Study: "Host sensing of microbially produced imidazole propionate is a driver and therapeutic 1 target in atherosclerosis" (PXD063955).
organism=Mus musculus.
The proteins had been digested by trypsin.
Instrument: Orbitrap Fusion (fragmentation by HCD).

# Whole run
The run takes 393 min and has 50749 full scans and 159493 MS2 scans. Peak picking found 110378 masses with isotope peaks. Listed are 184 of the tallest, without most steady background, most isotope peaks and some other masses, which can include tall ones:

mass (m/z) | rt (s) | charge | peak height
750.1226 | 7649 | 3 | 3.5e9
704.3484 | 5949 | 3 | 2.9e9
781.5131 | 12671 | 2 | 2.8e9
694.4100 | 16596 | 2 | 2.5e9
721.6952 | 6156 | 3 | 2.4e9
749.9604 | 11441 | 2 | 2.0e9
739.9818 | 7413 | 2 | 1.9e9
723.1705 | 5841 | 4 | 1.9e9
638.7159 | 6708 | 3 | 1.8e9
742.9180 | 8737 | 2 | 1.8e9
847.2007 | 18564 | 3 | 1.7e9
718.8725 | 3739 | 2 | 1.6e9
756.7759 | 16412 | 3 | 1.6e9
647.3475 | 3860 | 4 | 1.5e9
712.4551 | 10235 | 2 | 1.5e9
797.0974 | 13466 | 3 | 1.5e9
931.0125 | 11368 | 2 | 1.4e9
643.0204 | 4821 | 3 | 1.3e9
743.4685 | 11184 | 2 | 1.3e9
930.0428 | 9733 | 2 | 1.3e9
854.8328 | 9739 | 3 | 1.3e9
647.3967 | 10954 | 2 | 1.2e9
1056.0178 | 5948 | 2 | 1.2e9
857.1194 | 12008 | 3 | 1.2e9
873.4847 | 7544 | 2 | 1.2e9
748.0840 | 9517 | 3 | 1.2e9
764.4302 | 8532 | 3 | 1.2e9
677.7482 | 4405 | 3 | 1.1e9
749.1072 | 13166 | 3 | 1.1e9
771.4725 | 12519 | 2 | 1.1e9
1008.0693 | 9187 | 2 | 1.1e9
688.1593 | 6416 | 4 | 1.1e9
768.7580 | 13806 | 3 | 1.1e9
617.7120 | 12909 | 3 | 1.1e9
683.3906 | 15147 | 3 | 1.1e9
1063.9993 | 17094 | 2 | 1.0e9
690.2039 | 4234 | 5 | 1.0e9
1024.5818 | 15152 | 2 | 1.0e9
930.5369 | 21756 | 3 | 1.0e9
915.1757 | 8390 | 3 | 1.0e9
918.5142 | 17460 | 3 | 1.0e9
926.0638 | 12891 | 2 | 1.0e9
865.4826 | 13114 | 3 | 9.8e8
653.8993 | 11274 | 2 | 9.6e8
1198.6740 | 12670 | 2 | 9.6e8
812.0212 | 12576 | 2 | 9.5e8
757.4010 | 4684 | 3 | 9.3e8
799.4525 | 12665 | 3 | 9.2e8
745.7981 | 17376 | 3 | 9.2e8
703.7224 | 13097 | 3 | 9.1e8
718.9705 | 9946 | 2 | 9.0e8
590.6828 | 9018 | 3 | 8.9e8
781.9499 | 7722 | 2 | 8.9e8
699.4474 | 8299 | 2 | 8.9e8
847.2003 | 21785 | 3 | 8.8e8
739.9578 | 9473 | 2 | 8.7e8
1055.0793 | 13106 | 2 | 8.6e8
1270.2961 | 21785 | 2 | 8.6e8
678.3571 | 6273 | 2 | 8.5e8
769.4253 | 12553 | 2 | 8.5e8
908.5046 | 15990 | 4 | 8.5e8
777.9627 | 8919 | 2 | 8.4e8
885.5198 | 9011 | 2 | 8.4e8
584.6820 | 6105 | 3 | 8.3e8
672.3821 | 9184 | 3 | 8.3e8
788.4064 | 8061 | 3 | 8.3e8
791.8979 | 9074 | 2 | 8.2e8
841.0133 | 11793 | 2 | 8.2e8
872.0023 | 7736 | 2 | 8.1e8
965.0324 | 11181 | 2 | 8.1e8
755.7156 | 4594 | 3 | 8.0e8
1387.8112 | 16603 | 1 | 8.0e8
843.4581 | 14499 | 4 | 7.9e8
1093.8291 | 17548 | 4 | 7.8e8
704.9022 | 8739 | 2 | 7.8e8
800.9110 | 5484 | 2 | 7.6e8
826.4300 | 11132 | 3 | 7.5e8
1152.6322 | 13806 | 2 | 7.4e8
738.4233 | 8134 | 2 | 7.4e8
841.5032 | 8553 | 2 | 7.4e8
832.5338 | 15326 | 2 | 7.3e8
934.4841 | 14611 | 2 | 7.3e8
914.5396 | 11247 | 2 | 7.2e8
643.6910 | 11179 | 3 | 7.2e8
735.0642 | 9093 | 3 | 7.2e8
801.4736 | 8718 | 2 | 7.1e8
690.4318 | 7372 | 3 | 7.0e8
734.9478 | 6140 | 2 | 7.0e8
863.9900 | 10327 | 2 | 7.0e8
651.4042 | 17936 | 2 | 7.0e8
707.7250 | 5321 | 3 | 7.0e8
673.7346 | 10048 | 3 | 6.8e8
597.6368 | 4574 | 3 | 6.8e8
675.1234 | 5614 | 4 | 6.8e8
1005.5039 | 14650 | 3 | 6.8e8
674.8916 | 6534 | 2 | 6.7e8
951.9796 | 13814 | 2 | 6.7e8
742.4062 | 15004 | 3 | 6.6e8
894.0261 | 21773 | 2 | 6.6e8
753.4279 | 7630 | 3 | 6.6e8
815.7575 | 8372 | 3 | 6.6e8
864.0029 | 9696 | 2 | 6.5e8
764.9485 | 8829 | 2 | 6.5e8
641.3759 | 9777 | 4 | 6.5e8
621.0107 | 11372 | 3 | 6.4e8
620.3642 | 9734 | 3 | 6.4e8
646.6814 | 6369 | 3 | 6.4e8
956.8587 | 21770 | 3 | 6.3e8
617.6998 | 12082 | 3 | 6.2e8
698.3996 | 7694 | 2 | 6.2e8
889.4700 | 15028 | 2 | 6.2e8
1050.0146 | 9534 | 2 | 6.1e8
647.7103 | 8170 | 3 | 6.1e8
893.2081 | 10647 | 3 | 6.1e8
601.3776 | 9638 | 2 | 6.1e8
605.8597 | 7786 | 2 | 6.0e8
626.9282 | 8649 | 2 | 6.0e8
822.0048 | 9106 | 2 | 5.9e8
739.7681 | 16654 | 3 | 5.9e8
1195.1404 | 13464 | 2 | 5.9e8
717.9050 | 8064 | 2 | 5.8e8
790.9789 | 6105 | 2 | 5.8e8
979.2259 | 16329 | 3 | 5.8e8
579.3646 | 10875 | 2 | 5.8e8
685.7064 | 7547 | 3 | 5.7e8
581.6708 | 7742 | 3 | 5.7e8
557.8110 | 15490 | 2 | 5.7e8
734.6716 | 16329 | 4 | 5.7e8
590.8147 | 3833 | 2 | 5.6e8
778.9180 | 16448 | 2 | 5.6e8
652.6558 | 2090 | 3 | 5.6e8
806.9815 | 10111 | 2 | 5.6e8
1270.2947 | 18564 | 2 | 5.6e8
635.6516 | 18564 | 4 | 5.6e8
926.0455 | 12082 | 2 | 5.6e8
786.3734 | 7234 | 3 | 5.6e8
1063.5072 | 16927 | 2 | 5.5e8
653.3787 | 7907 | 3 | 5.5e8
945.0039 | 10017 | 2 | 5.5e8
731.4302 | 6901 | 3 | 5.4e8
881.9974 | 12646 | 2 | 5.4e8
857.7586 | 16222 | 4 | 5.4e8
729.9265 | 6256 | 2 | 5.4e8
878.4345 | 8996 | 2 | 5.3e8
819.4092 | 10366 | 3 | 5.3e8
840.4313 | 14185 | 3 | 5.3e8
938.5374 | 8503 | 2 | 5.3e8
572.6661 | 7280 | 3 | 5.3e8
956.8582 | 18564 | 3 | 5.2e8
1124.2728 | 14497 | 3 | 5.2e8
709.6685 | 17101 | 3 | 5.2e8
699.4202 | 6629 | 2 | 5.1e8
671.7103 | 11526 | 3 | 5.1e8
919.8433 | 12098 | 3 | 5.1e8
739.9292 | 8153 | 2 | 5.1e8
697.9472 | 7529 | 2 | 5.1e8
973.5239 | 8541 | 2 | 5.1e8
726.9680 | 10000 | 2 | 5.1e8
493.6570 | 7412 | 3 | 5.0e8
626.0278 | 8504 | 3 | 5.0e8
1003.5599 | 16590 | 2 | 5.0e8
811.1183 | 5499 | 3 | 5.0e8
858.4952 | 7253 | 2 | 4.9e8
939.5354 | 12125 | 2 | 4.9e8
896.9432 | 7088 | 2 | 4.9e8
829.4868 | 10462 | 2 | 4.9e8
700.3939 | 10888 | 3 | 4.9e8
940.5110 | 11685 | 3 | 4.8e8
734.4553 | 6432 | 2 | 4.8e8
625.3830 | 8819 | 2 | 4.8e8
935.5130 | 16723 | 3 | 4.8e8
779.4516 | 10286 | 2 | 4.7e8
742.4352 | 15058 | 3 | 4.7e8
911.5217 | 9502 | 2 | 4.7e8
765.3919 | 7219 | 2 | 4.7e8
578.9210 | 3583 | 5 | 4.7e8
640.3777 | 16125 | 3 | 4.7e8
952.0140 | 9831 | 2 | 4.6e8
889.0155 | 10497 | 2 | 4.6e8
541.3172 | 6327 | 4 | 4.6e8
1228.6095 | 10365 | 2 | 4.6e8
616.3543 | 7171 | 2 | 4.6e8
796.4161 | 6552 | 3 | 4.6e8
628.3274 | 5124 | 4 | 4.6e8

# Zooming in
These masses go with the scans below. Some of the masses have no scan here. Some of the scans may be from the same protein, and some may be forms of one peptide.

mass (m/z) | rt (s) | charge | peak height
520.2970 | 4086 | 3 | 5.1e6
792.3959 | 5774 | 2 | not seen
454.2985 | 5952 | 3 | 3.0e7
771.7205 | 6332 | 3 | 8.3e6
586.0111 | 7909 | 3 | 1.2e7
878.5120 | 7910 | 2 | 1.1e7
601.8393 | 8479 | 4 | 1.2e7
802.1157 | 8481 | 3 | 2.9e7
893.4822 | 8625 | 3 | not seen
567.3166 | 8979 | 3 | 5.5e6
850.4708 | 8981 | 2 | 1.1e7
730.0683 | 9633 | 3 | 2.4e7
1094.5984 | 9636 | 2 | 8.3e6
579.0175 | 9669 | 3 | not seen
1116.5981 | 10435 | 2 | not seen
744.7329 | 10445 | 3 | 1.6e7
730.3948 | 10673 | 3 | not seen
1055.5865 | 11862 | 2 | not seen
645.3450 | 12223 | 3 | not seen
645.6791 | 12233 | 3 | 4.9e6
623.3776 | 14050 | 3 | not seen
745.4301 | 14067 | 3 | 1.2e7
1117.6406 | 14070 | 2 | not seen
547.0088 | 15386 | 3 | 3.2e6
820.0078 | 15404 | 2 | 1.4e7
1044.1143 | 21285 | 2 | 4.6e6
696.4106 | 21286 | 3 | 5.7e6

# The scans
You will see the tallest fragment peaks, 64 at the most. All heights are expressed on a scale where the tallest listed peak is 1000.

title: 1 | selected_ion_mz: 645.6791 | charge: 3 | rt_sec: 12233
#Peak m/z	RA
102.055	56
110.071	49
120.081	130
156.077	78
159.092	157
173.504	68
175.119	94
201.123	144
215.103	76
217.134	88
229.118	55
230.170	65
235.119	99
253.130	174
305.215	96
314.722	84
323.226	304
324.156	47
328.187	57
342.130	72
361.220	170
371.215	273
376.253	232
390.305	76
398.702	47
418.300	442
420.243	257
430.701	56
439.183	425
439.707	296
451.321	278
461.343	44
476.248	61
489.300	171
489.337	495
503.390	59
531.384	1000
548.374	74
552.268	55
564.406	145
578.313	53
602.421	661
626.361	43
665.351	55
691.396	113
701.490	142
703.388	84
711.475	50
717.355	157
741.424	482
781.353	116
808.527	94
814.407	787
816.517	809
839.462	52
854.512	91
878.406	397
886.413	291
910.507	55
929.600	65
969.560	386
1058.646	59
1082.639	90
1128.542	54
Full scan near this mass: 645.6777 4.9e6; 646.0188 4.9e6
Peak annotations: -
Peptide: not identified

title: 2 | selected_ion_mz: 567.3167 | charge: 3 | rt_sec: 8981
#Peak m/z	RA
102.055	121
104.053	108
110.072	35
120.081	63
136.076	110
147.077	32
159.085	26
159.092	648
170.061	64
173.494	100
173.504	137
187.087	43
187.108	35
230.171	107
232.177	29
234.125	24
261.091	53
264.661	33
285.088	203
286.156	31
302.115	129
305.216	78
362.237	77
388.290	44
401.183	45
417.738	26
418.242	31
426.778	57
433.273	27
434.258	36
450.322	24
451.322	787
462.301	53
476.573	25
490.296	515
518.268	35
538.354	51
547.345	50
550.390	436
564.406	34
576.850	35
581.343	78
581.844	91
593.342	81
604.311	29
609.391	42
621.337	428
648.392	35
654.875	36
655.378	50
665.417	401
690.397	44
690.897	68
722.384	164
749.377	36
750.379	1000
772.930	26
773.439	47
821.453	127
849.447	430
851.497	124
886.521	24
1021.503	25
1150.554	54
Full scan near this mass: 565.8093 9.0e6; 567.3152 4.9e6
Peak annotations: 102.055 [E immonium] | 104.053 [M immonium] | 159.092 [W immonium] | 261.091 [int(ME)] | 286.156 [int(VW)] | 302.115 [int(WD)] | 305.216 [intact tag] | 362.237 [b1] | 401.183 [int(VWD)] | 417.738 [y4-NH3 2+] | 451.322 [y1] | 462.301 [a2] | 490.296 [b2] | 550.390 [y2] | 593.342 [a3] | 604.311 [b3-NH3] | 621.337 [b3] | 648.392 [y3-NH3] | 665.417 [y3] | 722.384 [a4] | 750.379 [b4] | 821.453 [a5] | 849.447 [b5] | 851.497 [y4] | 1150.554 [b7]
Peptide: [TMTpro]-GQMEVWDVK[TMTpro] [near certain, 99%]
Source protein: Eukaryotic translation initiation factor 2A (Eif2a, Q8BJW6)

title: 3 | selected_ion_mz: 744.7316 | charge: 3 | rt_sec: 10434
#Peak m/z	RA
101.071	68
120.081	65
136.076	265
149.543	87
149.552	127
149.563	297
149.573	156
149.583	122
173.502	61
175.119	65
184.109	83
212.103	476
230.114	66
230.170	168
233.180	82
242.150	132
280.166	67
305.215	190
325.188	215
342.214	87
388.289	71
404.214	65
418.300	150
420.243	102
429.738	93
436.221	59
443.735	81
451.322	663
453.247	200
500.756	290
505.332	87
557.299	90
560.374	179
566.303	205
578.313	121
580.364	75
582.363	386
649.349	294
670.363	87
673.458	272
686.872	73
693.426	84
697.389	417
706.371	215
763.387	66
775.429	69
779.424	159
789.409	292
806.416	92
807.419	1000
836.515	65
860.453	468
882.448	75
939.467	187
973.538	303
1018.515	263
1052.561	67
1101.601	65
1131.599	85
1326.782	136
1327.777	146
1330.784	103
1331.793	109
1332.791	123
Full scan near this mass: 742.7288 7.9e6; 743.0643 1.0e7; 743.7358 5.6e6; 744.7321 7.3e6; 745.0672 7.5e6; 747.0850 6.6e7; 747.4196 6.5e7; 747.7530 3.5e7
Peak annotations: 101.071 [Q immonium] | 136.076 [Y immonium] | 184.109 [int(PN-CO)] | 212.103 [int(PN)] | 230.114 [int(GTA)] | 242.150 [int(LQ)] | 305.215 [intact tag] | 325.188 [int(PNL)] | 420.243 [b1] | 451.322 [y1] | 453.247 [int(PNLQ)] | 578.313 [b3] | 582.363 [y2] | 649.349 [b4] | 697.389 [y3] | 706.371 [b5] | 779.424 [a6] | 789.409 [b6-H2O] | 807.419 [b6] | 860.453 [y4] | 973.538 [y5] | 1018.515 [b8] | 1101.601 [y6] | 1131.599 [b9]
Peptide: [TMTpro]-DGTAGTPNLQLYDMK[TMTpro] [near certain, 99%]
Source protein: Eukaryotic translation initiation factor 2A (Eif2a, Q8BJW6)

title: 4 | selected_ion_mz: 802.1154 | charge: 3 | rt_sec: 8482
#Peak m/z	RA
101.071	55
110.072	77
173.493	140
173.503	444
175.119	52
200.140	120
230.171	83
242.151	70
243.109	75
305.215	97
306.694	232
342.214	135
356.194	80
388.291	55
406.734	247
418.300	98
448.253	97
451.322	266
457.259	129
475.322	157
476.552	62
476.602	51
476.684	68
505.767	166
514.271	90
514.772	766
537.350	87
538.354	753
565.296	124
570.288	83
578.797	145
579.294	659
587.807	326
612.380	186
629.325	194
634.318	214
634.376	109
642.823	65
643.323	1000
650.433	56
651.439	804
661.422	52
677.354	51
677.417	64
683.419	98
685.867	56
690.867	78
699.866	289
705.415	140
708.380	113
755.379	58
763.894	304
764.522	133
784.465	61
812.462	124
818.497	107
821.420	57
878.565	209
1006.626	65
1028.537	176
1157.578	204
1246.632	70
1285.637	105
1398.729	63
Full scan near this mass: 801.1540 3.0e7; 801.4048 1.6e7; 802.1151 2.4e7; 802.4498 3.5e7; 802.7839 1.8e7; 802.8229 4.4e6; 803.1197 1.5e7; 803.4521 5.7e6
Peak annotations: 101.071 [Q immonium] | 110.072 [H immonium] | 242.151 [int(QL)] | 243.109 [int(QN)] | 305.215 [intact tag] | 306.694 [b3 2+] | 342.214 [b4 2+] | 356.194 [int(LQN)] | 406.734 [b5 2+] | 418.300 [b1] | 448.253 [b6-H2O 2+] | 451.322 [y1] | 457.259 [b6 2+] | 475.322 [b2] | 505.767 [b7-H2O 2+] | 514.772 [b7 2+] | 538.354 [y2] | 570.288 [b8-H2O 2+] | 579.294 [b8 2+] | 612.380 [b3] | 634.318 [b9-H2O 2+] | 643.323 [b9 2+] | 651.439 [y3] | 683.419 [b4] | 690.867 [b10-H2O 2+] | 699.866 [b10 2+] | 755.379 [b11-NH3 2+] | 763.894 [b11 2+] | 764.522 [y4] | 784.465 [a5] | 812.462 [b5] | 878.565 [y5] | 1006.626 [y6] | 1028.537 [b7] | 1157.578 [b8] | 1285.637 [b9] | 1398.729 [b10]
Peptide: [TMTpro]-LGHAETDEQLQNIISK[TMTpro] [near certain, 99%]
Source protein: Proteasome adapter and scaffold protein ECM29 (Ecpas, Q6PDI5)

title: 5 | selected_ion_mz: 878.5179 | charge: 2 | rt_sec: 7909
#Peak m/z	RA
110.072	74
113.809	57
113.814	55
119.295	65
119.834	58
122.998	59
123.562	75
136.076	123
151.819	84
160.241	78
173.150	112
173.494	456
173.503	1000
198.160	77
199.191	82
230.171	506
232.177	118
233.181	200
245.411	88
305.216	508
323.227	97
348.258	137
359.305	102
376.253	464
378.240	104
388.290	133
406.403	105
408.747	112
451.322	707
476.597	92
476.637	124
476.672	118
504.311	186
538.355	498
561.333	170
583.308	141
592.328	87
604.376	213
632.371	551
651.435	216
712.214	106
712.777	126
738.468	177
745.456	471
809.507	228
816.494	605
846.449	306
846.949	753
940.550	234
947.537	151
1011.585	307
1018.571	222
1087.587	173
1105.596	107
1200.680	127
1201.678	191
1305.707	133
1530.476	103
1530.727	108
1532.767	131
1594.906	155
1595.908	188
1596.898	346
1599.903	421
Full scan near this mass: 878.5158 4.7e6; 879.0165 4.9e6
Peak annotations: 305.216 [intact tag] | 348.258 [a1] | 376.253 [b1] | 451.322 [y1] | 504.311 [b2] | 538.355 [y2] | 561.333 [b3] | 604.376 [a4] | 632.371 [b4] | 651.435 [y3] | 738.468 [y4] | 745.456 [b5] | 809.507 [y5] | 816.494 [b6] | 940.550 [y6] | 947.537 [b7] | 1011.585 [y7] | 1018.571 [b8] | 1087.587 [b9-H2O] | 1105.596 [b9] | 1200.680 [b10-H2O]
Peptide: [TMTpro]-AQGAIAMASISK[TMTpro] [near certain, 99%]
Source protein: Proteasome adapter and scaffold protein ECM29 (Ecpas, Q6PDI5)

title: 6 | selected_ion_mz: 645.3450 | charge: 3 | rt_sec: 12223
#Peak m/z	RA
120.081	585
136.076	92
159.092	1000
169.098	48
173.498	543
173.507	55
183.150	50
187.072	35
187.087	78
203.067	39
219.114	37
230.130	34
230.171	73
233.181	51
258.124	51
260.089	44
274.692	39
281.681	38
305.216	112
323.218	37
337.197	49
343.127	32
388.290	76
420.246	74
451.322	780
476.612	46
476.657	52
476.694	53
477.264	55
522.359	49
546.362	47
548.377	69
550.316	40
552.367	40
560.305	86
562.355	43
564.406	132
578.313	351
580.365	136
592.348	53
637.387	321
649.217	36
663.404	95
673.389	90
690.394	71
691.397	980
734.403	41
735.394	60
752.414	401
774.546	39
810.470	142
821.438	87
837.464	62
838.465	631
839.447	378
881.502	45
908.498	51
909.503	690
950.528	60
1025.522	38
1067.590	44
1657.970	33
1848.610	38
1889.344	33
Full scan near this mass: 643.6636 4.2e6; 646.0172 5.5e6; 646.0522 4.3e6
Peak annotations: 120.081 [F immonium] | 159.092 [W immonium] | 187.072 [int(GE)] | 203.067 [int(SN[Deamidated])] | 219.114 [int(FA)] | 230.130 [int(AW-CO)] | 258.124 [int(AW)] | 260.089 [int(SN[Deamidated]G)] | 281.681 [y2-H2O 2+] | 305.216 [intact tag] | 420.246 [b1] | 451.322 [y1] | 477.264 [b2] | 550.316 [a3] | 560.305 [b3-H2O] | 562.355 [y2-H2O] | 578.313 [b3] | 580.365 [y2] | 637.387 [y3] | 663.404 [a4] | 673.389 [b4-H2O] | 691.397 [b4] | 734.403 [y4-H2O] | 735.394 [y4-NH3] | 752.414 [y4] | 810.470 [a5] | 821.438 [y5-H2O] | 838.465 [b5] | 839.447 [y5] | 909.503 [b6] | 1025.522 [y6]
Peptide: [TMTpro]-DGTLFAWSN[Deamidated]GEK[TMTpro] [near certain, 99%]
Source protein: Eukaryotic translation initiation factor 2A (Eif2a, Q8BJW6)

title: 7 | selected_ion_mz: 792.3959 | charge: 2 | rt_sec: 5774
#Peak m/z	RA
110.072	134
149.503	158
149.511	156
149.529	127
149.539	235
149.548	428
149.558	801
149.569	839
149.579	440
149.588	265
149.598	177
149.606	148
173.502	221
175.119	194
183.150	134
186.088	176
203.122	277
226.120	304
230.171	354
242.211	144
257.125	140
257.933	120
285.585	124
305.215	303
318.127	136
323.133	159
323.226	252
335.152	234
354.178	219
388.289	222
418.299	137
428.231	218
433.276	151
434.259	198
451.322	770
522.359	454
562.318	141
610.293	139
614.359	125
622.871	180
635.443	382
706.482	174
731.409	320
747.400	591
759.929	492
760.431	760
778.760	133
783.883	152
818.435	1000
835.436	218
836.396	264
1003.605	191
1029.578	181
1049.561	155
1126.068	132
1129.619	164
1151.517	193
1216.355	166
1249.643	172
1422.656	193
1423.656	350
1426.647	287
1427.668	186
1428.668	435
Peak annotations: 175.119 [y1] | 305.215 [intact tag] | 318.127 [y2-NH3] | 335.152 [y2] | 433.276 [b1] | 783.883 [parent-NH3 2+] | 835.436 [b4] | 836.396 [y7] | 1049.561 [b6] | 1151.517 [y9] | 1249.643 [b8]
Peptide: [TMTpro]-QWESLTAEC[Carbamidomethyl]R [very likely, 90%]
Source protein: Proteasome adapter and scaffold protein ECM29 (Ecpas, Q6PDI5)

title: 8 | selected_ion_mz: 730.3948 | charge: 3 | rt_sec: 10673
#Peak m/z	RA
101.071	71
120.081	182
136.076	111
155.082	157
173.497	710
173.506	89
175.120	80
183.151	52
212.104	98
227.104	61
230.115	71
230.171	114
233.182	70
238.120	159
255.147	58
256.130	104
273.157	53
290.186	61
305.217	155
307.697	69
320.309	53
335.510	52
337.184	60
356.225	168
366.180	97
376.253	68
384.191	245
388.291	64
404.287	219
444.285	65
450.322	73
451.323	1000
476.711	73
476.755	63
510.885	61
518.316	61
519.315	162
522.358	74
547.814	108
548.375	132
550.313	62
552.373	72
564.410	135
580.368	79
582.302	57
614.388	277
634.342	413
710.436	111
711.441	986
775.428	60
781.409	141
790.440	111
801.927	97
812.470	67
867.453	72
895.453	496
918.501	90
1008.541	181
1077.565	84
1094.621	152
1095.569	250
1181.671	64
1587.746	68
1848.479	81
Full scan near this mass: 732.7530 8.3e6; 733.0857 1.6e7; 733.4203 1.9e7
Peak annotations: 101.071 [Q immonium] | 120.081 [F immonium] | 136.076 [Y immonium] | 155.082 [int(PG)] | 212.104 [int(TQ-H2O)] | 230.115 [int(TQ)] | 238.120 [int(PGT-H2O)] | 256.130 [int(PGT)] | 305.217 [intact tag] | 307.697 [y2 2+] | 356.225 [y3 2+] | 384.191 [int(PGTQ)] | 404.287 [b1] | 451.323 [y1] | 519.315 [b2] | 547.814 [y7 2+] | 614.388 [y2] | 634.342 [b3] | 711.441 [y3] | 781.409 [b4] | 895.453 [b5] | 1008.541 [b6] | 1077.565 [b7-H2O] | 1094.621 [y7] | 1095.569 [b7] | 1181.671 [y8]
Peptide: [TMTpro]-VN[Deamidated]DFNLSPGTQPYK[TMTpro] [near certain, 99%]
Source protein: Eukaryotic translation initiation factor 2A (Eif2a, Q8BJW6)

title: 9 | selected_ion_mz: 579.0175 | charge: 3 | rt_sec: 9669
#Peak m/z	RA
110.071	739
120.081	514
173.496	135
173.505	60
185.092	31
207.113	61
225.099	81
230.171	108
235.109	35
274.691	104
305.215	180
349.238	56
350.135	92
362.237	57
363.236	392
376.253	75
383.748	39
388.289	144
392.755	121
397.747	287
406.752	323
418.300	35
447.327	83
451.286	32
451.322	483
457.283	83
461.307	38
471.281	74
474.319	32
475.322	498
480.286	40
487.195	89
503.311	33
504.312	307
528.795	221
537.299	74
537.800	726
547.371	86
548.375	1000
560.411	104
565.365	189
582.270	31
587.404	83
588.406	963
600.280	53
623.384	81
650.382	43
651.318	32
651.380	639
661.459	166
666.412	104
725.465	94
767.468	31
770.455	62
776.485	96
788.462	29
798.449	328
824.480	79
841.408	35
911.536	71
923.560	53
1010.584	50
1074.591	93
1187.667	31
Peak annotations: 110.071 [H immonium] | 120.081 [F immonium] | 207.113 [int(SF-CO)] | 225.099 [int(HS)] | 235.109 [int(SF)] | 274.691 [y2 2+] | 305.215 [intact tag] | 350.135 [int(SFD)] | 362.237 [b1] | 363.236 [b4 2+] | 397.747 [b5-H2O 2+] | 406.752 [b5 2+] | 447.327 [a2] | 451.322 [y1] | 471.281 [b6-H2O 2+] | 475.322 [b2] | 480.286 [b6 2+] | 487.195 [int(HSFD)] | 528.795 [b7-H2O 2+] | 537.800 [b7 2+] | 548.375 [y2] | 560.411 [a3] | 588.406 [b3] | 661.459 [y3] | 725.465 [b4] | 776.485 [y4] | 923.560 [y5] | 1010.584 [y6] | 1074.591 [b7] | 1187.667 [b8]
Peptide: [TMTpro]-GLLHSFDLPK[TMTpro] [near certain, 99%]
Source protein: Eukaryotic translation initiation factor 2A (Eif2a, Q8BJW6)
Looks chimeric with: [TMTpro]-AQFFLGTTNK[TMTpro], charge 3, m/z 579.01; its peaks: 504.312 [b2] | 565.365 [y2] | 651.380 [b3] | 666.412 [y3] | 798.449 [b4] | 824.480 [y5] | 911.536 [b5]

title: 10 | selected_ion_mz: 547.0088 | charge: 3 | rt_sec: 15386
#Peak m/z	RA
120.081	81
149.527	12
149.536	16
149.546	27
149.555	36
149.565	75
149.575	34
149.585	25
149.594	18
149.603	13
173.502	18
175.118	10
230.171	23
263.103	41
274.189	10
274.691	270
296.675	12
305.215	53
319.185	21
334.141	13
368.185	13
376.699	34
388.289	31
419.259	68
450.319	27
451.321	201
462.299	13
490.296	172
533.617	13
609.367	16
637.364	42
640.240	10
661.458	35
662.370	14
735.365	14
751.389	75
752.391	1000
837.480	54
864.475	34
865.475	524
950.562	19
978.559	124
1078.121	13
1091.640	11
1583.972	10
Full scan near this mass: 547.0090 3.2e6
Peak annotations: 120.081 [F immonium] | 263.103 [int(FD)] | 274.691 [y2 2+] | 305.215 [intact tag] | 334.141 [int(AFD)] | 419.259 [b1] | 451.321 [y1] | 462.299 [a2] | 490.296 [b2] | 609.367 [a3] | 637.364 [b3] | 661.458 [y3] | 735.365 [b4-NH3] | 752.391 [b4] | 837.480 [a5] | 865.475 [b5] | 950.562 [a6] | 978.559 [b6] | 1091.640 [b7]
Peptide: [TMTpro]-NAFDLLLPK[TMTpro] [near certain, 99%]
Source protein: Adenylosuccinate lyase (Adsl, P54822)

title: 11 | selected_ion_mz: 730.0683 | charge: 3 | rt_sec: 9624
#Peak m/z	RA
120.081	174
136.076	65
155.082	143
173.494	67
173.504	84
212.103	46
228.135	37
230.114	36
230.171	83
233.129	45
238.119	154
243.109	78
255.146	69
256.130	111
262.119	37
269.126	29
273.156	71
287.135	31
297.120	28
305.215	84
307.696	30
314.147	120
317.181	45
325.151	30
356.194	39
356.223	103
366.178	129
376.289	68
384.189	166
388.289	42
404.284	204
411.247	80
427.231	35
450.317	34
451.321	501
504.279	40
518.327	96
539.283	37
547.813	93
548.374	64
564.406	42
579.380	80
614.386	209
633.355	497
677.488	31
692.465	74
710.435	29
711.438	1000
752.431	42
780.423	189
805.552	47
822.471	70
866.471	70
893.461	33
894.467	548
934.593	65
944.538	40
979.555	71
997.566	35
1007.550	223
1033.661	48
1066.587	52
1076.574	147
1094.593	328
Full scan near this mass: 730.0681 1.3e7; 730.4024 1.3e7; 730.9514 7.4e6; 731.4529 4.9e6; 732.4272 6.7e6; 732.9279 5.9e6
Against scan 8, this peptide measures about 0.98 Da lighter. Shared peaks include that scan's b1, y1, y2, y2 2+, y3, y3 2+ and y7 2+. Shifted by that mass: that scan's b2 to 518.327, b3 to 633.355, b4 to 780.423, b5 to 894.467, b6 to 1007.550.
Peak annotations: 120.081 [F immonium] | 136.076 [Y immonium] | 155.082 [int(PG)] | 212.103 [int(TQ-H2O)] | 228.135 [int(NL)] | 230.114 [int(TQ)] | 238.119 [int(PGT-H2O)] | 256.130 [int(PGT)] | 262.119 [int(FN)] | 269.126 [int(GTQ-H2O)] | 287.135 [int(GTQ)] | 305.215 [intact tag] | 307.696 [y2 2+] | 356.223 [y3 2+] | 376.289 [a1] | 384.189 [int(PGTQ)] | 404.284 [b1] | 451.321 [y1] | 518.327 [b2] | 547.813 [y7 2+] | 614.386 [y2] | 633.355 [b3] | 711.438 [y3] | 752.431 [a4] | 780.423 [b4] | 822.471 [y4-NH3] | 866.471 [a5] | 894.467 [b5] | 979.555 [y6-H2O] | 997.566 [y6] | 1007.550 [b6] | 1066.587 [a7] | 1076.574 [b7-H2O] | 1094.593 [b7]
Peptide: [TMTpro]-VNDFNLSPGTQPYK[TMTpro] [near certain, 99%]
Source protein: Eukaryotic translation initiation factor 2A (Eif2a, Q8BJW6)

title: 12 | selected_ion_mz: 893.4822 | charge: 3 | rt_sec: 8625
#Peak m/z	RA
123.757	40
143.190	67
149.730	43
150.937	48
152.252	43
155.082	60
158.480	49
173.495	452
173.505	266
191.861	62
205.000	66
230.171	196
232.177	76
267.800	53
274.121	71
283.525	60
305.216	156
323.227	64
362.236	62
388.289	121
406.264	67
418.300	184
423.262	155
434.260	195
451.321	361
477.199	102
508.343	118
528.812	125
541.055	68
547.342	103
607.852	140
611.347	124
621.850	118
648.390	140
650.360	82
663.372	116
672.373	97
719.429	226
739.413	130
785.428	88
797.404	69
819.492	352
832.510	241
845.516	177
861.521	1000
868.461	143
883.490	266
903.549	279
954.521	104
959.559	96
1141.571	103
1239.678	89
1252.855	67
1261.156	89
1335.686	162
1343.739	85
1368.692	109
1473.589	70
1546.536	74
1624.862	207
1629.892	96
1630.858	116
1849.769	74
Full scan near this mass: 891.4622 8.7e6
Peak annotations: 305.216 [intact tag] | 423.262 [b5 2+] | 451.321 [y1] | 528.812 [b7 2+] | 611.347 [y2] | 621.850 [b8 2+] | 663.372 [b9-H2O 2+] | 672.373 [b9 2+] | 739.413 [y3] | 785.428 [b11 2+] | 845.516 [b5] | 868.461 [y4] | 959.559 [b6] | 1335.686 [y8] | 1343.739 [b9]
Peptide: [TMTpro]-RVIGDNPWTPEQLEQC[Carbamidomethyl]K[TMTpro] [near certain, 99%]
Source protein: Proteasome adapter and scaffold protein ECM29 (Ecpas, Q6PDI5)
Looks chimeric with: [TMTpro]-EITALAPSTM[Oxidation]K[TMTpro], charge 2, m/z 893.52; its peaks: 547.342 [b2] | 648.390 [b3] | 719.429 [b4] | 832.510 [b5] | 883.490 [y5] | 903.549 [b6] | 954.521 [y6]

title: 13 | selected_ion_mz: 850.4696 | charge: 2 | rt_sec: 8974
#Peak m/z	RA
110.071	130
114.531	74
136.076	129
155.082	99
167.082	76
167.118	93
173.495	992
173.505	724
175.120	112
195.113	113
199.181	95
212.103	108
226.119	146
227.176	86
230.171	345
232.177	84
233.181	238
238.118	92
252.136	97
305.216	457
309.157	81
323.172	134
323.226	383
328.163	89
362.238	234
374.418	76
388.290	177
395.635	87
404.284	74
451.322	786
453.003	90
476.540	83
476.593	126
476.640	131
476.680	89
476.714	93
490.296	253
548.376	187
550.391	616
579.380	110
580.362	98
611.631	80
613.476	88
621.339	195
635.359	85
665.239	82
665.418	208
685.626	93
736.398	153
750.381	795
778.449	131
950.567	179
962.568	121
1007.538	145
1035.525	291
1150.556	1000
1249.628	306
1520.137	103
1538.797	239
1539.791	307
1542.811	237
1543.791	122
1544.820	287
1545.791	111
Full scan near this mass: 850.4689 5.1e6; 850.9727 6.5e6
Same neutral mass as scan 2, at another charge and at about the same time. The peaks in common include that scan's b1, b2, b3, b4, b7, y1, y2 and y3.
Peak annotations: 305.216 [intact tag] | 362.238 [b1] | 451.322 [y1] | 490.296 [b2] | 550.391 [y2] | 621.339 [b3] | 665.418 [y3] | 750.381 [b4] | 950.567 [y5] | 1007.538 [a6] | 1035.525 [b6] | 1150.556 [b7] | 1249.628 [b8]
Peptide: [TMTpro]-GQMEVWDVK[TMTpro] [near certain, 99%]
Source protein: Eukaryotic translation initiation factor 2A (Eif2a, Q8BJW6)

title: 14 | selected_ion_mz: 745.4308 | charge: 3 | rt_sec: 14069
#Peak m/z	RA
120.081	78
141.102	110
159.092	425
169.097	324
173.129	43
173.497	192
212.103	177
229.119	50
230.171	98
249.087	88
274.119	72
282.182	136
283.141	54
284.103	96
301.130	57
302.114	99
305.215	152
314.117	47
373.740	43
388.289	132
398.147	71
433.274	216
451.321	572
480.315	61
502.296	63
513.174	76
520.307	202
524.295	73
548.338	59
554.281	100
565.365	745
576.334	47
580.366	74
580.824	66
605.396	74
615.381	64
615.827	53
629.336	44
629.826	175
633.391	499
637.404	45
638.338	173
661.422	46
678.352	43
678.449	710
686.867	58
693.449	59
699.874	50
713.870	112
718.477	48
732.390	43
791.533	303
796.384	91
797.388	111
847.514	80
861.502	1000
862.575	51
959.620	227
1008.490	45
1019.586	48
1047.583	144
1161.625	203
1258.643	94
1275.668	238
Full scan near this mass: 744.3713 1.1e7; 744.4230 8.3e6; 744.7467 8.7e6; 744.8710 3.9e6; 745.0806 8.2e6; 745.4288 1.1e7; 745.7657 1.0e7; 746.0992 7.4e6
Peak annotations: 141.102 [int(PA-CO)] | 159.092 [W immonium] | 169.097 [int(PA)] | 212.103 [int(NP)] | 229.119 [int(ID)] | 274.119 [int(DW-CO)] | 282.182 [int(PAI)] | 283.141 [int(NPA)] | 301.130 [int(WN)] | 302.114 [int(DW)] | 305.215 [intact tag] | 433.274 [b1] | 451.321 [y1] | 480.315 [y6 2+] | 502.296 [b2-H2O] | 520.307 [b2] | 548.338 [y2-NH3] | 565.365 [y2] | 605.396 [a3] | 615.381 [b3-H2O] | 633.391 [b3] | 661.422 [y3-NH3] | 678.449 [y3] | 791.533 [y4] | 861.502 [b5] | 862.575 [y5] | 959.620 [y6] | 1019.586 [a6] | 1047.583 [b6] | 1161.625 [b7] | 1258.643 [b8-NH3] | 1275.668 [b8]
Peptide: [TMTpro]-QSLIDWNNPAIINK[TMTpro] [near certain, 99%]
Source protein: Proteasome adapter and scaffold protein ECM29 (Ecpas, Q6PDI5)

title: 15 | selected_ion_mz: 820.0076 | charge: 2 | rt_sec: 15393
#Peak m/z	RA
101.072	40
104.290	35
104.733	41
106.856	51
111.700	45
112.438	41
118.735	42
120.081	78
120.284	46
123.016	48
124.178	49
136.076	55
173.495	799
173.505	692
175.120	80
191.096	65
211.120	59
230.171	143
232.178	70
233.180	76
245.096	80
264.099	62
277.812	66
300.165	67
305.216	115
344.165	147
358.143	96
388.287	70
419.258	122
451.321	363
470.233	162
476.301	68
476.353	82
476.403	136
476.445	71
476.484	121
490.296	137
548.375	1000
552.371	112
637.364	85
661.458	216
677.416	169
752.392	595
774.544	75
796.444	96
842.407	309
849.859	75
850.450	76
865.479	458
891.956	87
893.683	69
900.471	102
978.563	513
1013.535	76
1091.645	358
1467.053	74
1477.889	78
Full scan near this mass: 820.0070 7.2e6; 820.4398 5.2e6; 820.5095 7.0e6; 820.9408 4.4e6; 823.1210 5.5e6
Same neutral mass as scan 10, at another charge and at about the same time. Recurring here: scan 10's b2, b3, b4, b5, b6, b7, y1 and y3.
Peak annotations: 120.081 [F immonium] | 305.216 [intact tag] | 419.258 [b1] | 451.321 [y1] | 490.296 [b2] | 548.375 [y2] | 637.364 [b3] | 661.458 [y3] | 752.392 [b4] | 774.544 [y4] | 865.479 [b5] | 978.563 [b6] | 1091.645 [b7]
Peptide: [TMTpro]-NAFDLLLPK[TMTpro] [near certain, 99%]
Source protein: Adenylosuccinate lyase (Adsl, P54822)

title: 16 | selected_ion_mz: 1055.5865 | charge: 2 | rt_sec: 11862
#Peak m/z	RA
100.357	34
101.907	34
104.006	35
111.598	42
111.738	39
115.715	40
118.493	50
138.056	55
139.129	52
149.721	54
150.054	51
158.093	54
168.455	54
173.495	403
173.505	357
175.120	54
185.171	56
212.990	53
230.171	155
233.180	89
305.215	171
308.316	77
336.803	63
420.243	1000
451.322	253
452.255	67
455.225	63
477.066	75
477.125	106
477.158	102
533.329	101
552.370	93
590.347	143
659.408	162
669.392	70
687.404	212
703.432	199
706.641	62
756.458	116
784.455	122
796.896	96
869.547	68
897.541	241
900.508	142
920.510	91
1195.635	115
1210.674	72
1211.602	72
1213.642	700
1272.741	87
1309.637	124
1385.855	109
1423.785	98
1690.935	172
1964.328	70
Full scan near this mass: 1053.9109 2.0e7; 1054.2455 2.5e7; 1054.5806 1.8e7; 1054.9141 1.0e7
Peak annotations: 305.215 [intact tag] | 420.243 [b1] | 451.322 [y1] | 552.370 [y2] | 659.408 [a4] | 669.392 [b4-H2O] | 687.404 [b4] | 756.458 [y4] | 784.455 [b5] | 869.547 [a6] | 897.541 [b6] | 900.508 [y6] | 1195.635 [y9-H2O] | 1210.674 [b9] | 1213.642 [y9] | 1423.785 [y11] | 1690.935 [y14]
Peptide: [TMTpro]-N[Deamidated]GPLPIPSEGSGFTK[TMTpro] [near certain, 99%]
Source protein: Proteasome adapter and scaffold protein ECM29 (Ecpas, Q6PDI5)

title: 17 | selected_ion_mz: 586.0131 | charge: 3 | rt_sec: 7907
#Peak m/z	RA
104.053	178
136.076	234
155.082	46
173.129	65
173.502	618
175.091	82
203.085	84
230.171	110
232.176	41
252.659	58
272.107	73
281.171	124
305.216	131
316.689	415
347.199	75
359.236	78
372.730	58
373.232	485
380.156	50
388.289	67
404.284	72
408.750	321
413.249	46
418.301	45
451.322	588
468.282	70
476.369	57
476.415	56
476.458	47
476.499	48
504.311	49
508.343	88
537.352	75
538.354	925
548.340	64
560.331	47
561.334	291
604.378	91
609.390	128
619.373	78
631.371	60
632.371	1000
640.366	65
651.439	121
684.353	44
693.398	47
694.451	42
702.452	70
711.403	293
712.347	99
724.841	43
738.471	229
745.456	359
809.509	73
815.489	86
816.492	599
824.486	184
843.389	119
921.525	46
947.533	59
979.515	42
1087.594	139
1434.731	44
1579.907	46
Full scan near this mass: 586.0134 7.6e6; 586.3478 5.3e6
The same neutral mass as scan 5, at another charge and at about the same time. Recurring here: scan 5's b5, b6, b7, y1, y2, y3, y4 and y5.
Peak annotations: 104.053 [M immonium] | 175.091 [int(AM-CO)] | 203.085 [int(AM)] | 305.216 [intact tag] | 451.322 [y1] | 504.311 [b2] | 538.354 [y2] | 561.334 [b3] | 604.378 [a4] | 632.371 [b4] | 651.439 [y3] | 738.471 [y4] | 745.456 [b5] | 809.509 [y5] | 816.492 [b6] | 947.533 [b7] | 1087.594 [b9-H2O]
Peptide: [TMTpro]-AQGAIAMASISK[TMTpro] [near certain, 99%]
Source protein: Proteasome adapter and scaffold protein ECM29 (Ecpas, Q6PDI5)
Looks chimeric with: [TMTpro]-YATALYSAASK[TMTpro], charge 3, m/z 585.34; its peaks: 609.390 [y3] | 640.366 [b3] | 711.403 [b4] | 824.486 [b5]

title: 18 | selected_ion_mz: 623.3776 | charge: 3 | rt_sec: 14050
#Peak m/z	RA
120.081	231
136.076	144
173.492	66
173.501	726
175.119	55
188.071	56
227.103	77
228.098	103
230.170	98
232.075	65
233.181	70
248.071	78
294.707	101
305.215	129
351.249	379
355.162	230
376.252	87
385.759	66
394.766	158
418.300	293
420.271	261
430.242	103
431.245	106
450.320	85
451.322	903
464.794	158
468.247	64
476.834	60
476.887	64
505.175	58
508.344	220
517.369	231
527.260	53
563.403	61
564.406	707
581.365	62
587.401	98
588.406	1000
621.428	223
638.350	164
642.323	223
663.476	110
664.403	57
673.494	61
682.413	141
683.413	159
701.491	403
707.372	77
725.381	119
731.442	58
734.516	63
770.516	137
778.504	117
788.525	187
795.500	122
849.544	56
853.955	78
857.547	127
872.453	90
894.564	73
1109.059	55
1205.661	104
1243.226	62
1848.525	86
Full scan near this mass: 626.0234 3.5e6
Peak annotations: 305.215 [intact tag] | 418.300 [b1] | 451.322 [y1] | 517.369 [b2] | 564.406 [y2] | 588.406 [b3] | 663.476 [y3] | 673.494 [a4] | 701.491 [b4] | 770.516 [b5-H2O] | 778.504 [y4] | 788.525 [b5] | 849.544 [y5] | 1205.661 [b9]
Peptide: [TMTpro]-IVAISC[Carbamidomethyl]AADVLK[TMTpro] [near certain, 99%]
Source protein: Proteasome adapter and scaffold protein ECM29 (Ecpas, Q6PDI5)
Looks chimeric with: [TMTpro]-LYTLVLTDPDAPSR, charge 3, m/z 622.35; its peaks: 175.119 [y1] | 430.242 [y4] | 581.365 [b2] | 642.323 [y6] | 682.413 [b3] | 795.500 [b4] | 894.564 [b5]

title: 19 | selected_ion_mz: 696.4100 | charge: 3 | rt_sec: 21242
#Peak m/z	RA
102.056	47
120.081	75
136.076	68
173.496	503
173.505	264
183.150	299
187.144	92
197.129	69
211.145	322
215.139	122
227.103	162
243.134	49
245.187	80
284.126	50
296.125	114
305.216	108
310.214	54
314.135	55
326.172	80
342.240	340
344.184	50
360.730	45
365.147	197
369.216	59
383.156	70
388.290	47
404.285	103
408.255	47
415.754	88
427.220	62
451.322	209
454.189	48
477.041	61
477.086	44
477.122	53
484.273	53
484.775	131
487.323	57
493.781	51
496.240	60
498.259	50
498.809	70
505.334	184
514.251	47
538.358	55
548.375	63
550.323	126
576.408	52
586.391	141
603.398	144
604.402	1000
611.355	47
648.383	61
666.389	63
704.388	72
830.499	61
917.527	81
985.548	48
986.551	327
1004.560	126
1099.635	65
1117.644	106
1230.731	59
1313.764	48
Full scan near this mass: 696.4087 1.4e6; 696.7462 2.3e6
Peak annotations: 102.056 [E immonium] | 245.187 [y2] | 296.125 [int(PES-H2O)] | 305.216 [intact tag] | 314.135 [int(PES)] | 326.172 [int(VPE)] | 342.240 [y3] | 344.184 [int(TLE)] | 404.285 [b1] | 427.220 [int(TVPE)] | 487.323 [b2-H2O] | 505.334 [b2] | 514.251 [int(PESSL)] | 576.408 [a3] | 586.391 [b3-H2O] | 604.402 [b3] | 830.499 [b5] | 917.527 [b6] | 986.551 [b7-H2O] | 1004.560 [b7] | 1099.635 [b8-H2O] | 1117.644 [b8] | 1230.731 [b9] | 1313.764 [b10-H2O]
Peptide: [TMTpro]-VTVPESSLITLETAPLL [near certain, 99%]
Source protein: Transmembrane protein 115 (Tmem115, Q9WUH1)

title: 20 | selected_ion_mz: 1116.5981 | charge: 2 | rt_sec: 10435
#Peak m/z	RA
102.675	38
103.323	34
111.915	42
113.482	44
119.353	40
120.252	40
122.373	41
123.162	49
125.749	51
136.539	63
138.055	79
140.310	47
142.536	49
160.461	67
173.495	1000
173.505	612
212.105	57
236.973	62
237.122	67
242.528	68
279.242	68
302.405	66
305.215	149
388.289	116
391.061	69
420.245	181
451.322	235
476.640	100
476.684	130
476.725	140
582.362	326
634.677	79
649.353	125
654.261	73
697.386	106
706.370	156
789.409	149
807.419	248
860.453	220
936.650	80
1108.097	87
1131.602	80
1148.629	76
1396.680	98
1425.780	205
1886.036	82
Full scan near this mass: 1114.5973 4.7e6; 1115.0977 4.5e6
The same neutral mass as scan 3, in a different charge state and at about the same time. Recurring here: scan 3's b4, b5, b6, b9, y1, y2, y3 and y4.
Peak annotations: 305.215 [intact tag] | 420.245 [b1] | 451.322 [y1] | 582.362 [y2] | 649.353 [b4] | 697.386 [y3] | 706.370 [b5] | 789.409 [b6-H2O] | 807.419 [b6] | 860.453 [y4] | 1108.097 [parent-NH3 2+] | 1131.602 [b9] | 1425.780 [y9]
Peptide: [TMTpro]-DGTAGTPNLQLYDMK[TMTpro] [near certain, 99%]
Source protein: Eukaryotic translation initiation factor 2A (Eif2a, Q8BJW6)

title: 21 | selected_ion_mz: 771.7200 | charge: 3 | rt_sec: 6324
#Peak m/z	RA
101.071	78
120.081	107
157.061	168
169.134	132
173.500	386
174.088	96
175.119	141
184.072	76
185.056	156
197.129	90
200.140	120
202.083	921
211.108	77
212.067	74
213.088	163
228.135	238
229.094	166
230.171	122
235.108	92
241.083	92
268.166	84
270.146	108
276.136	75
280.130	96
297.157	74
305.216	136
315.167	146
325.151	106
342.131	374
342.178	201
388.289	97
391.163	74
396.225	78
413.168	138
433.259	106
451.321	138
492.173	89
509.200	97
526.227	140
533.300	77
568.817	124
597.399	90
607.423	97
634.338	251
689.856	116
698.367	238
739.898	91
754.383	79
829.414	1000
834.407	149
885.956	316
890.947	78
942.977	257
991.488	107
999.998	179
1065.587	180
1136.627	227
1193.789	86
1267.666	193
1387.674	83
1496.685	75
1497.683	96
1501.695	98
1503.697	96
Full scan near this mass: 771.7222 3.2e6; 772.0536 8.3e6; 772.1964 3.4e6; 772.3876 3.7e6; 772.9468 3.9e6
Peak annotations: 101.071 [Q immonium] | 120.081 [F immonium] | 174.088 [a2] | 175.119 [y1] | 184.072 [b2-H2O] | 185.056 [b2-NH3] | 200.140 [int(NL-CO)] | 202.083 [b2] | 228.135 [int(NL)] | 229.094 [int(NN)] | 276.136 [int(FQ)] | 297.157 [b3-H2O] | 305.216 [intact tag] | 315.167 [b3] | 342.178 [int(NLN)] | 391.163 [int(DFQ)] | 433.259 [y4 2+] | 526.227 [b5-NH3] | 533.300 [y6 2+] | 568.817 [y7 2+] | 607.423 [y2] | 634.338 [y8 2+] | 689.856 [y9-NH3 2+] | 698.367 [y9 2+] | 829.414 [y11 2+] | 885.956 [y12 2+] | 942.977 [y13 2+] | 991.488 [y14-NH3 2+] | 999.998 [y14 2+] | 1065.587 [y6] | 1136.627 [y7] | 1267.666 [y8]
Peptide: SNLNNIDFQMAAEEEK[TMTpro]R [near certain, 99%]
Source protein: Adenylosuccinate lyase (Adsl, P54822)

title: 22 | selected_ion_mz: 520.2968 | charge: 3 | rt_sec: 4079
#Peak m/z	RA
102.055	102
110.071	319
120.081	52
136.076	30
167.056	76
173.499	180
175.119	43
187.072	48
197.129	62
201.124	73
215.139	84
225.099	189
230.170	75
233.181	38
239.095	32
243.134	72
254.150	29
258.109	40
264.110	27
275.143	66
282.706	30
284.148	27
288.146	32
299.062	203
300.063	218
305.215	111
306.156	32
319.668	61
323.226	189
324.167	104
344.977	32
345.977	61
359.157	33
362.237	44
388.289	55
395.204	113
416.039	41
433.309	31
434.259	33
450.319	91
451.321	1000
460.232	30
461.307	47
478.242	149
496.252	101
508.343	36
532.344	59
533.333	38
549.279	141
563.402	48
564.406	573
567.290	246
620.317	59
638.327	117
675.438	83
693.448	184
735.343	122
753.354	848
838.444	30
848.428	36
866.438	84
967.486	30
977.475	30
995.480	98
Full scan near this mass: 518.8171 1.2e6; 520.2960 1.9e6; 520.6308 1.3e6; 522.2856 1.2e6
Peak annotations: 102.055 [E immonium] | 110.071 [H immonium] | 187.072 [int(AD)] | 215.139 [int(LE-CO)] | 225.099 [b2] | 243.134 [int(LE)] | 258.109 [int(AAD)] | 275.143 [b6-H2O 2+] | 282.706 [y2 2+] | 284.148 [b6 2+] | 305.215 [intact tag] | 306.156 [b3-H2O] | 319.668 [b7 2+] | 324.167 [b3] | 359.157 [int(TAAD)] | 395.204 [b4] | 433.309 [y1-H2O] | 451.321 [y1] | 478.242 [b5-H2O] | 496.252 [b5] | 549.279 [b6-H2O] | 564.406 [y2] | 567.290 [b6] | 620.317 [b7-H2O] | 638.327 [b7] | 675.438 [y3-H2O] | 693.448 [y3] | 735.343 [b8-H2O] | 753.354 [b8] | 838.444 [a9] | 848.428 [b9-H2O] | 866.438 [b9] | 967.486 [a10] | 977.475 [b10-H2O] | 995.480 [b10]
Peptide: HSVATAADLELK[TMTpro] [near certain, 99%]
Source protein: Proteasome adapter and scaffold protein ECM29 (Ecpas, Q6PDI5)

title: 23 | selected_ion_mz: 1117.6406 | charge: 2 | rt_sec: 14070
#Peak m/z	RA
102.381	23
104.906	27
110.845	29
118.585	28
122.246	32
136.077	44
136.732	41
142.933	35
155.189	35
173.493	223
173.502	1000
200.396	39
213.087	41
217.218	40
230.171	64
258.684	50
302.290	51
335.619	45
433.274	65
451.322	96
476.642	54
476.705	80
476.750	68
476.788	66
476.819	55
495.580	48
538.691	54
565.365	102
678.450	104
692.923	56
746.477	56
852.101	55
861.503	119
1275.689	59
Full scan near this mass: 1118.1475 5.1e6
The same neutral mass as scan 14, at another charge and at about the same time. Recurring here: that scan's b1, b5, y1, y2 and y3.
Peak annotations: 433.274 [b1] | 451.322 [y1] | 565.365 [y2] | 678.450 [y3] | 746.477 [b4] | 861.503 [b5]
Peptide: [TMTpro]-QSLIDWNNPAIINK[TMTpro] [near certain, 99%]
Source protein: Proteasome adapter and scaffold protein ECM29 (Ecpas, Q6PDI5)

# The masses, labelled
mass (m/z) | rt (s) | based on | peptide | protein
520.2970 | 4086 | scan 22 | HSVATAADLELK[TMTpro] | Ecpas
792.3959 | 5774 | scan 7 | [TMTpro]-QWESLTAEC[Carbamidomethyl]R | Ecpas
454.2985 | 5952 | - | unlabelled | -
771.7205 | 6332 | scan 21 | SNLNNIDFQMAAEEEK[TMTpro]R | Adsl
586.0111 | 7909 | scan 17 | [TMTpro]-AQGAIAMASISK[TMTpro] | Ecpas
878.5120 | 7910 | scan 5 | [TMTpro]-AQGAIAMASISK[TMTpro] | Ecpas
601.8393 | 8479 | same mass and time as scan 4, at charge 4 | [TMTpro]-LGHAETDEQLQNIISK[TMTpro] | Ecpas
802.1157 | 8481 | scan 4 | [TMTpro]-LGHAETDEQLQNIISK[TMTpro] | Ecpas
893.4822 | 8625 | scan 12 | [TMTpro]-RVIGDNPWTPEQLEQC[Carbamidomethyl]K[TMTpro] | Ecpas
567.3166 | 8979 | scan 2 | [TMTpro]-GQMEVWDVK[TMTpro] | Eif2a
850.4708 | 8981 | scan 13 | [TMTpro]-GQMEVWDVK[TMTpro] | Eif2a
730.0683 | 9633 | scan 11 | [TMTpro]-VNDFNLSPGTQPYK[TMTpro] | Eif2a
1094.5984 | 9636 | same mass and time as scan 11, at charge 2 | [TMTpro]-VNDFNLSPGTQPYK[TMTpro] | Eif2a
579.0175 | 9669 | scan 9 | [TMTpro]-GLLHSFDLPK[TMTpro] | Eif2a
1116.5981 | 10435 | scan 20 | [TMTpro]-DGTAGTPNLQLYDMK[TMTpro] | Eif2a
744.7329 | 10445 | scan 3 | [TMTpro]-DGTAGTPNLQLYDMK[TMTpro] | Eif2a
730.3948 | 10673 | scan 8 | [TMTpro]-VN[Deamidated]DFNLSPGTQPYK[TMTpro] | Eif2a
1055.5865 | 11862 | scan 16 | [TMTpro]-N[Deamidated]GPLPIPSEGSGFTK[TMTpro] | Ecpas
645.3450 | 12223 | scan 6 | [TMTpro]-DGTLFAWSN[Deamidated]GEK[TMTpro] | Eif2a
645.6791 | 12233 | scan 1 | unlabelled | -
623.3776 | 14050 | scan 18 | [TMTpro]-IVAISC[Carbamidomethyl]AADVLK[TMTpro] | Ecpas
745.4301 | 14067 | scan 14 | [TMTpro]-QSLIDWNNPAIINK[TMTpro] | Ecpas
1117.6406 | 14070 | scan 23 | [TMTpro]-QSLIDWNNPAIINK[TMTpro] | Ecpas
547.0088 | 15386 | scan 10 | [TMTpro]-NAFDLLLPK[TMTpro] | Adsl
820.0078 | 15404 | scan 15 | [TMTpro]-NAFDLLLPK[TMTpro] | Adsl
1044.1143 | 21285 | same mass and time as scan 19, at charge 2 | [TMTpro]-VTVPESSLITLETAPLL | Tmem115
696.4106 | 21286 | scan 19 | [TMTpro]-VTVPESSLITLETAPLL | Tmem115

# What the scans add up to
- Scans 2, 3, 6, 8, 9, 11, 13 and 20: 5 peptides of Eukaryotic translation initiation factor 2A (Eif2a, Q8BJW6). These scans cover residues 47-58, 68-77, 101-115, 170-183 and 339-347 of its 581 residues.
- Scans 4, 5, 7, 12, 14, 16, 17, 18, 22 and 23: 8 peptides of Proteasome adapter and scaffold protein ECM29 (Ecpas, Q6PDI5). These scans cover residues 17-32, 223-239, 269-280, 283-296, 818-832, 1540-1551, 1628-1639 and 1798-1807 of its 1840 residues.
- Scans 10, 15 and 21: 2 peptides of Adenylosuccinate lyase (Adsl, P54822). These scans cover residues 67-83 and 126-134 of its 484 residues.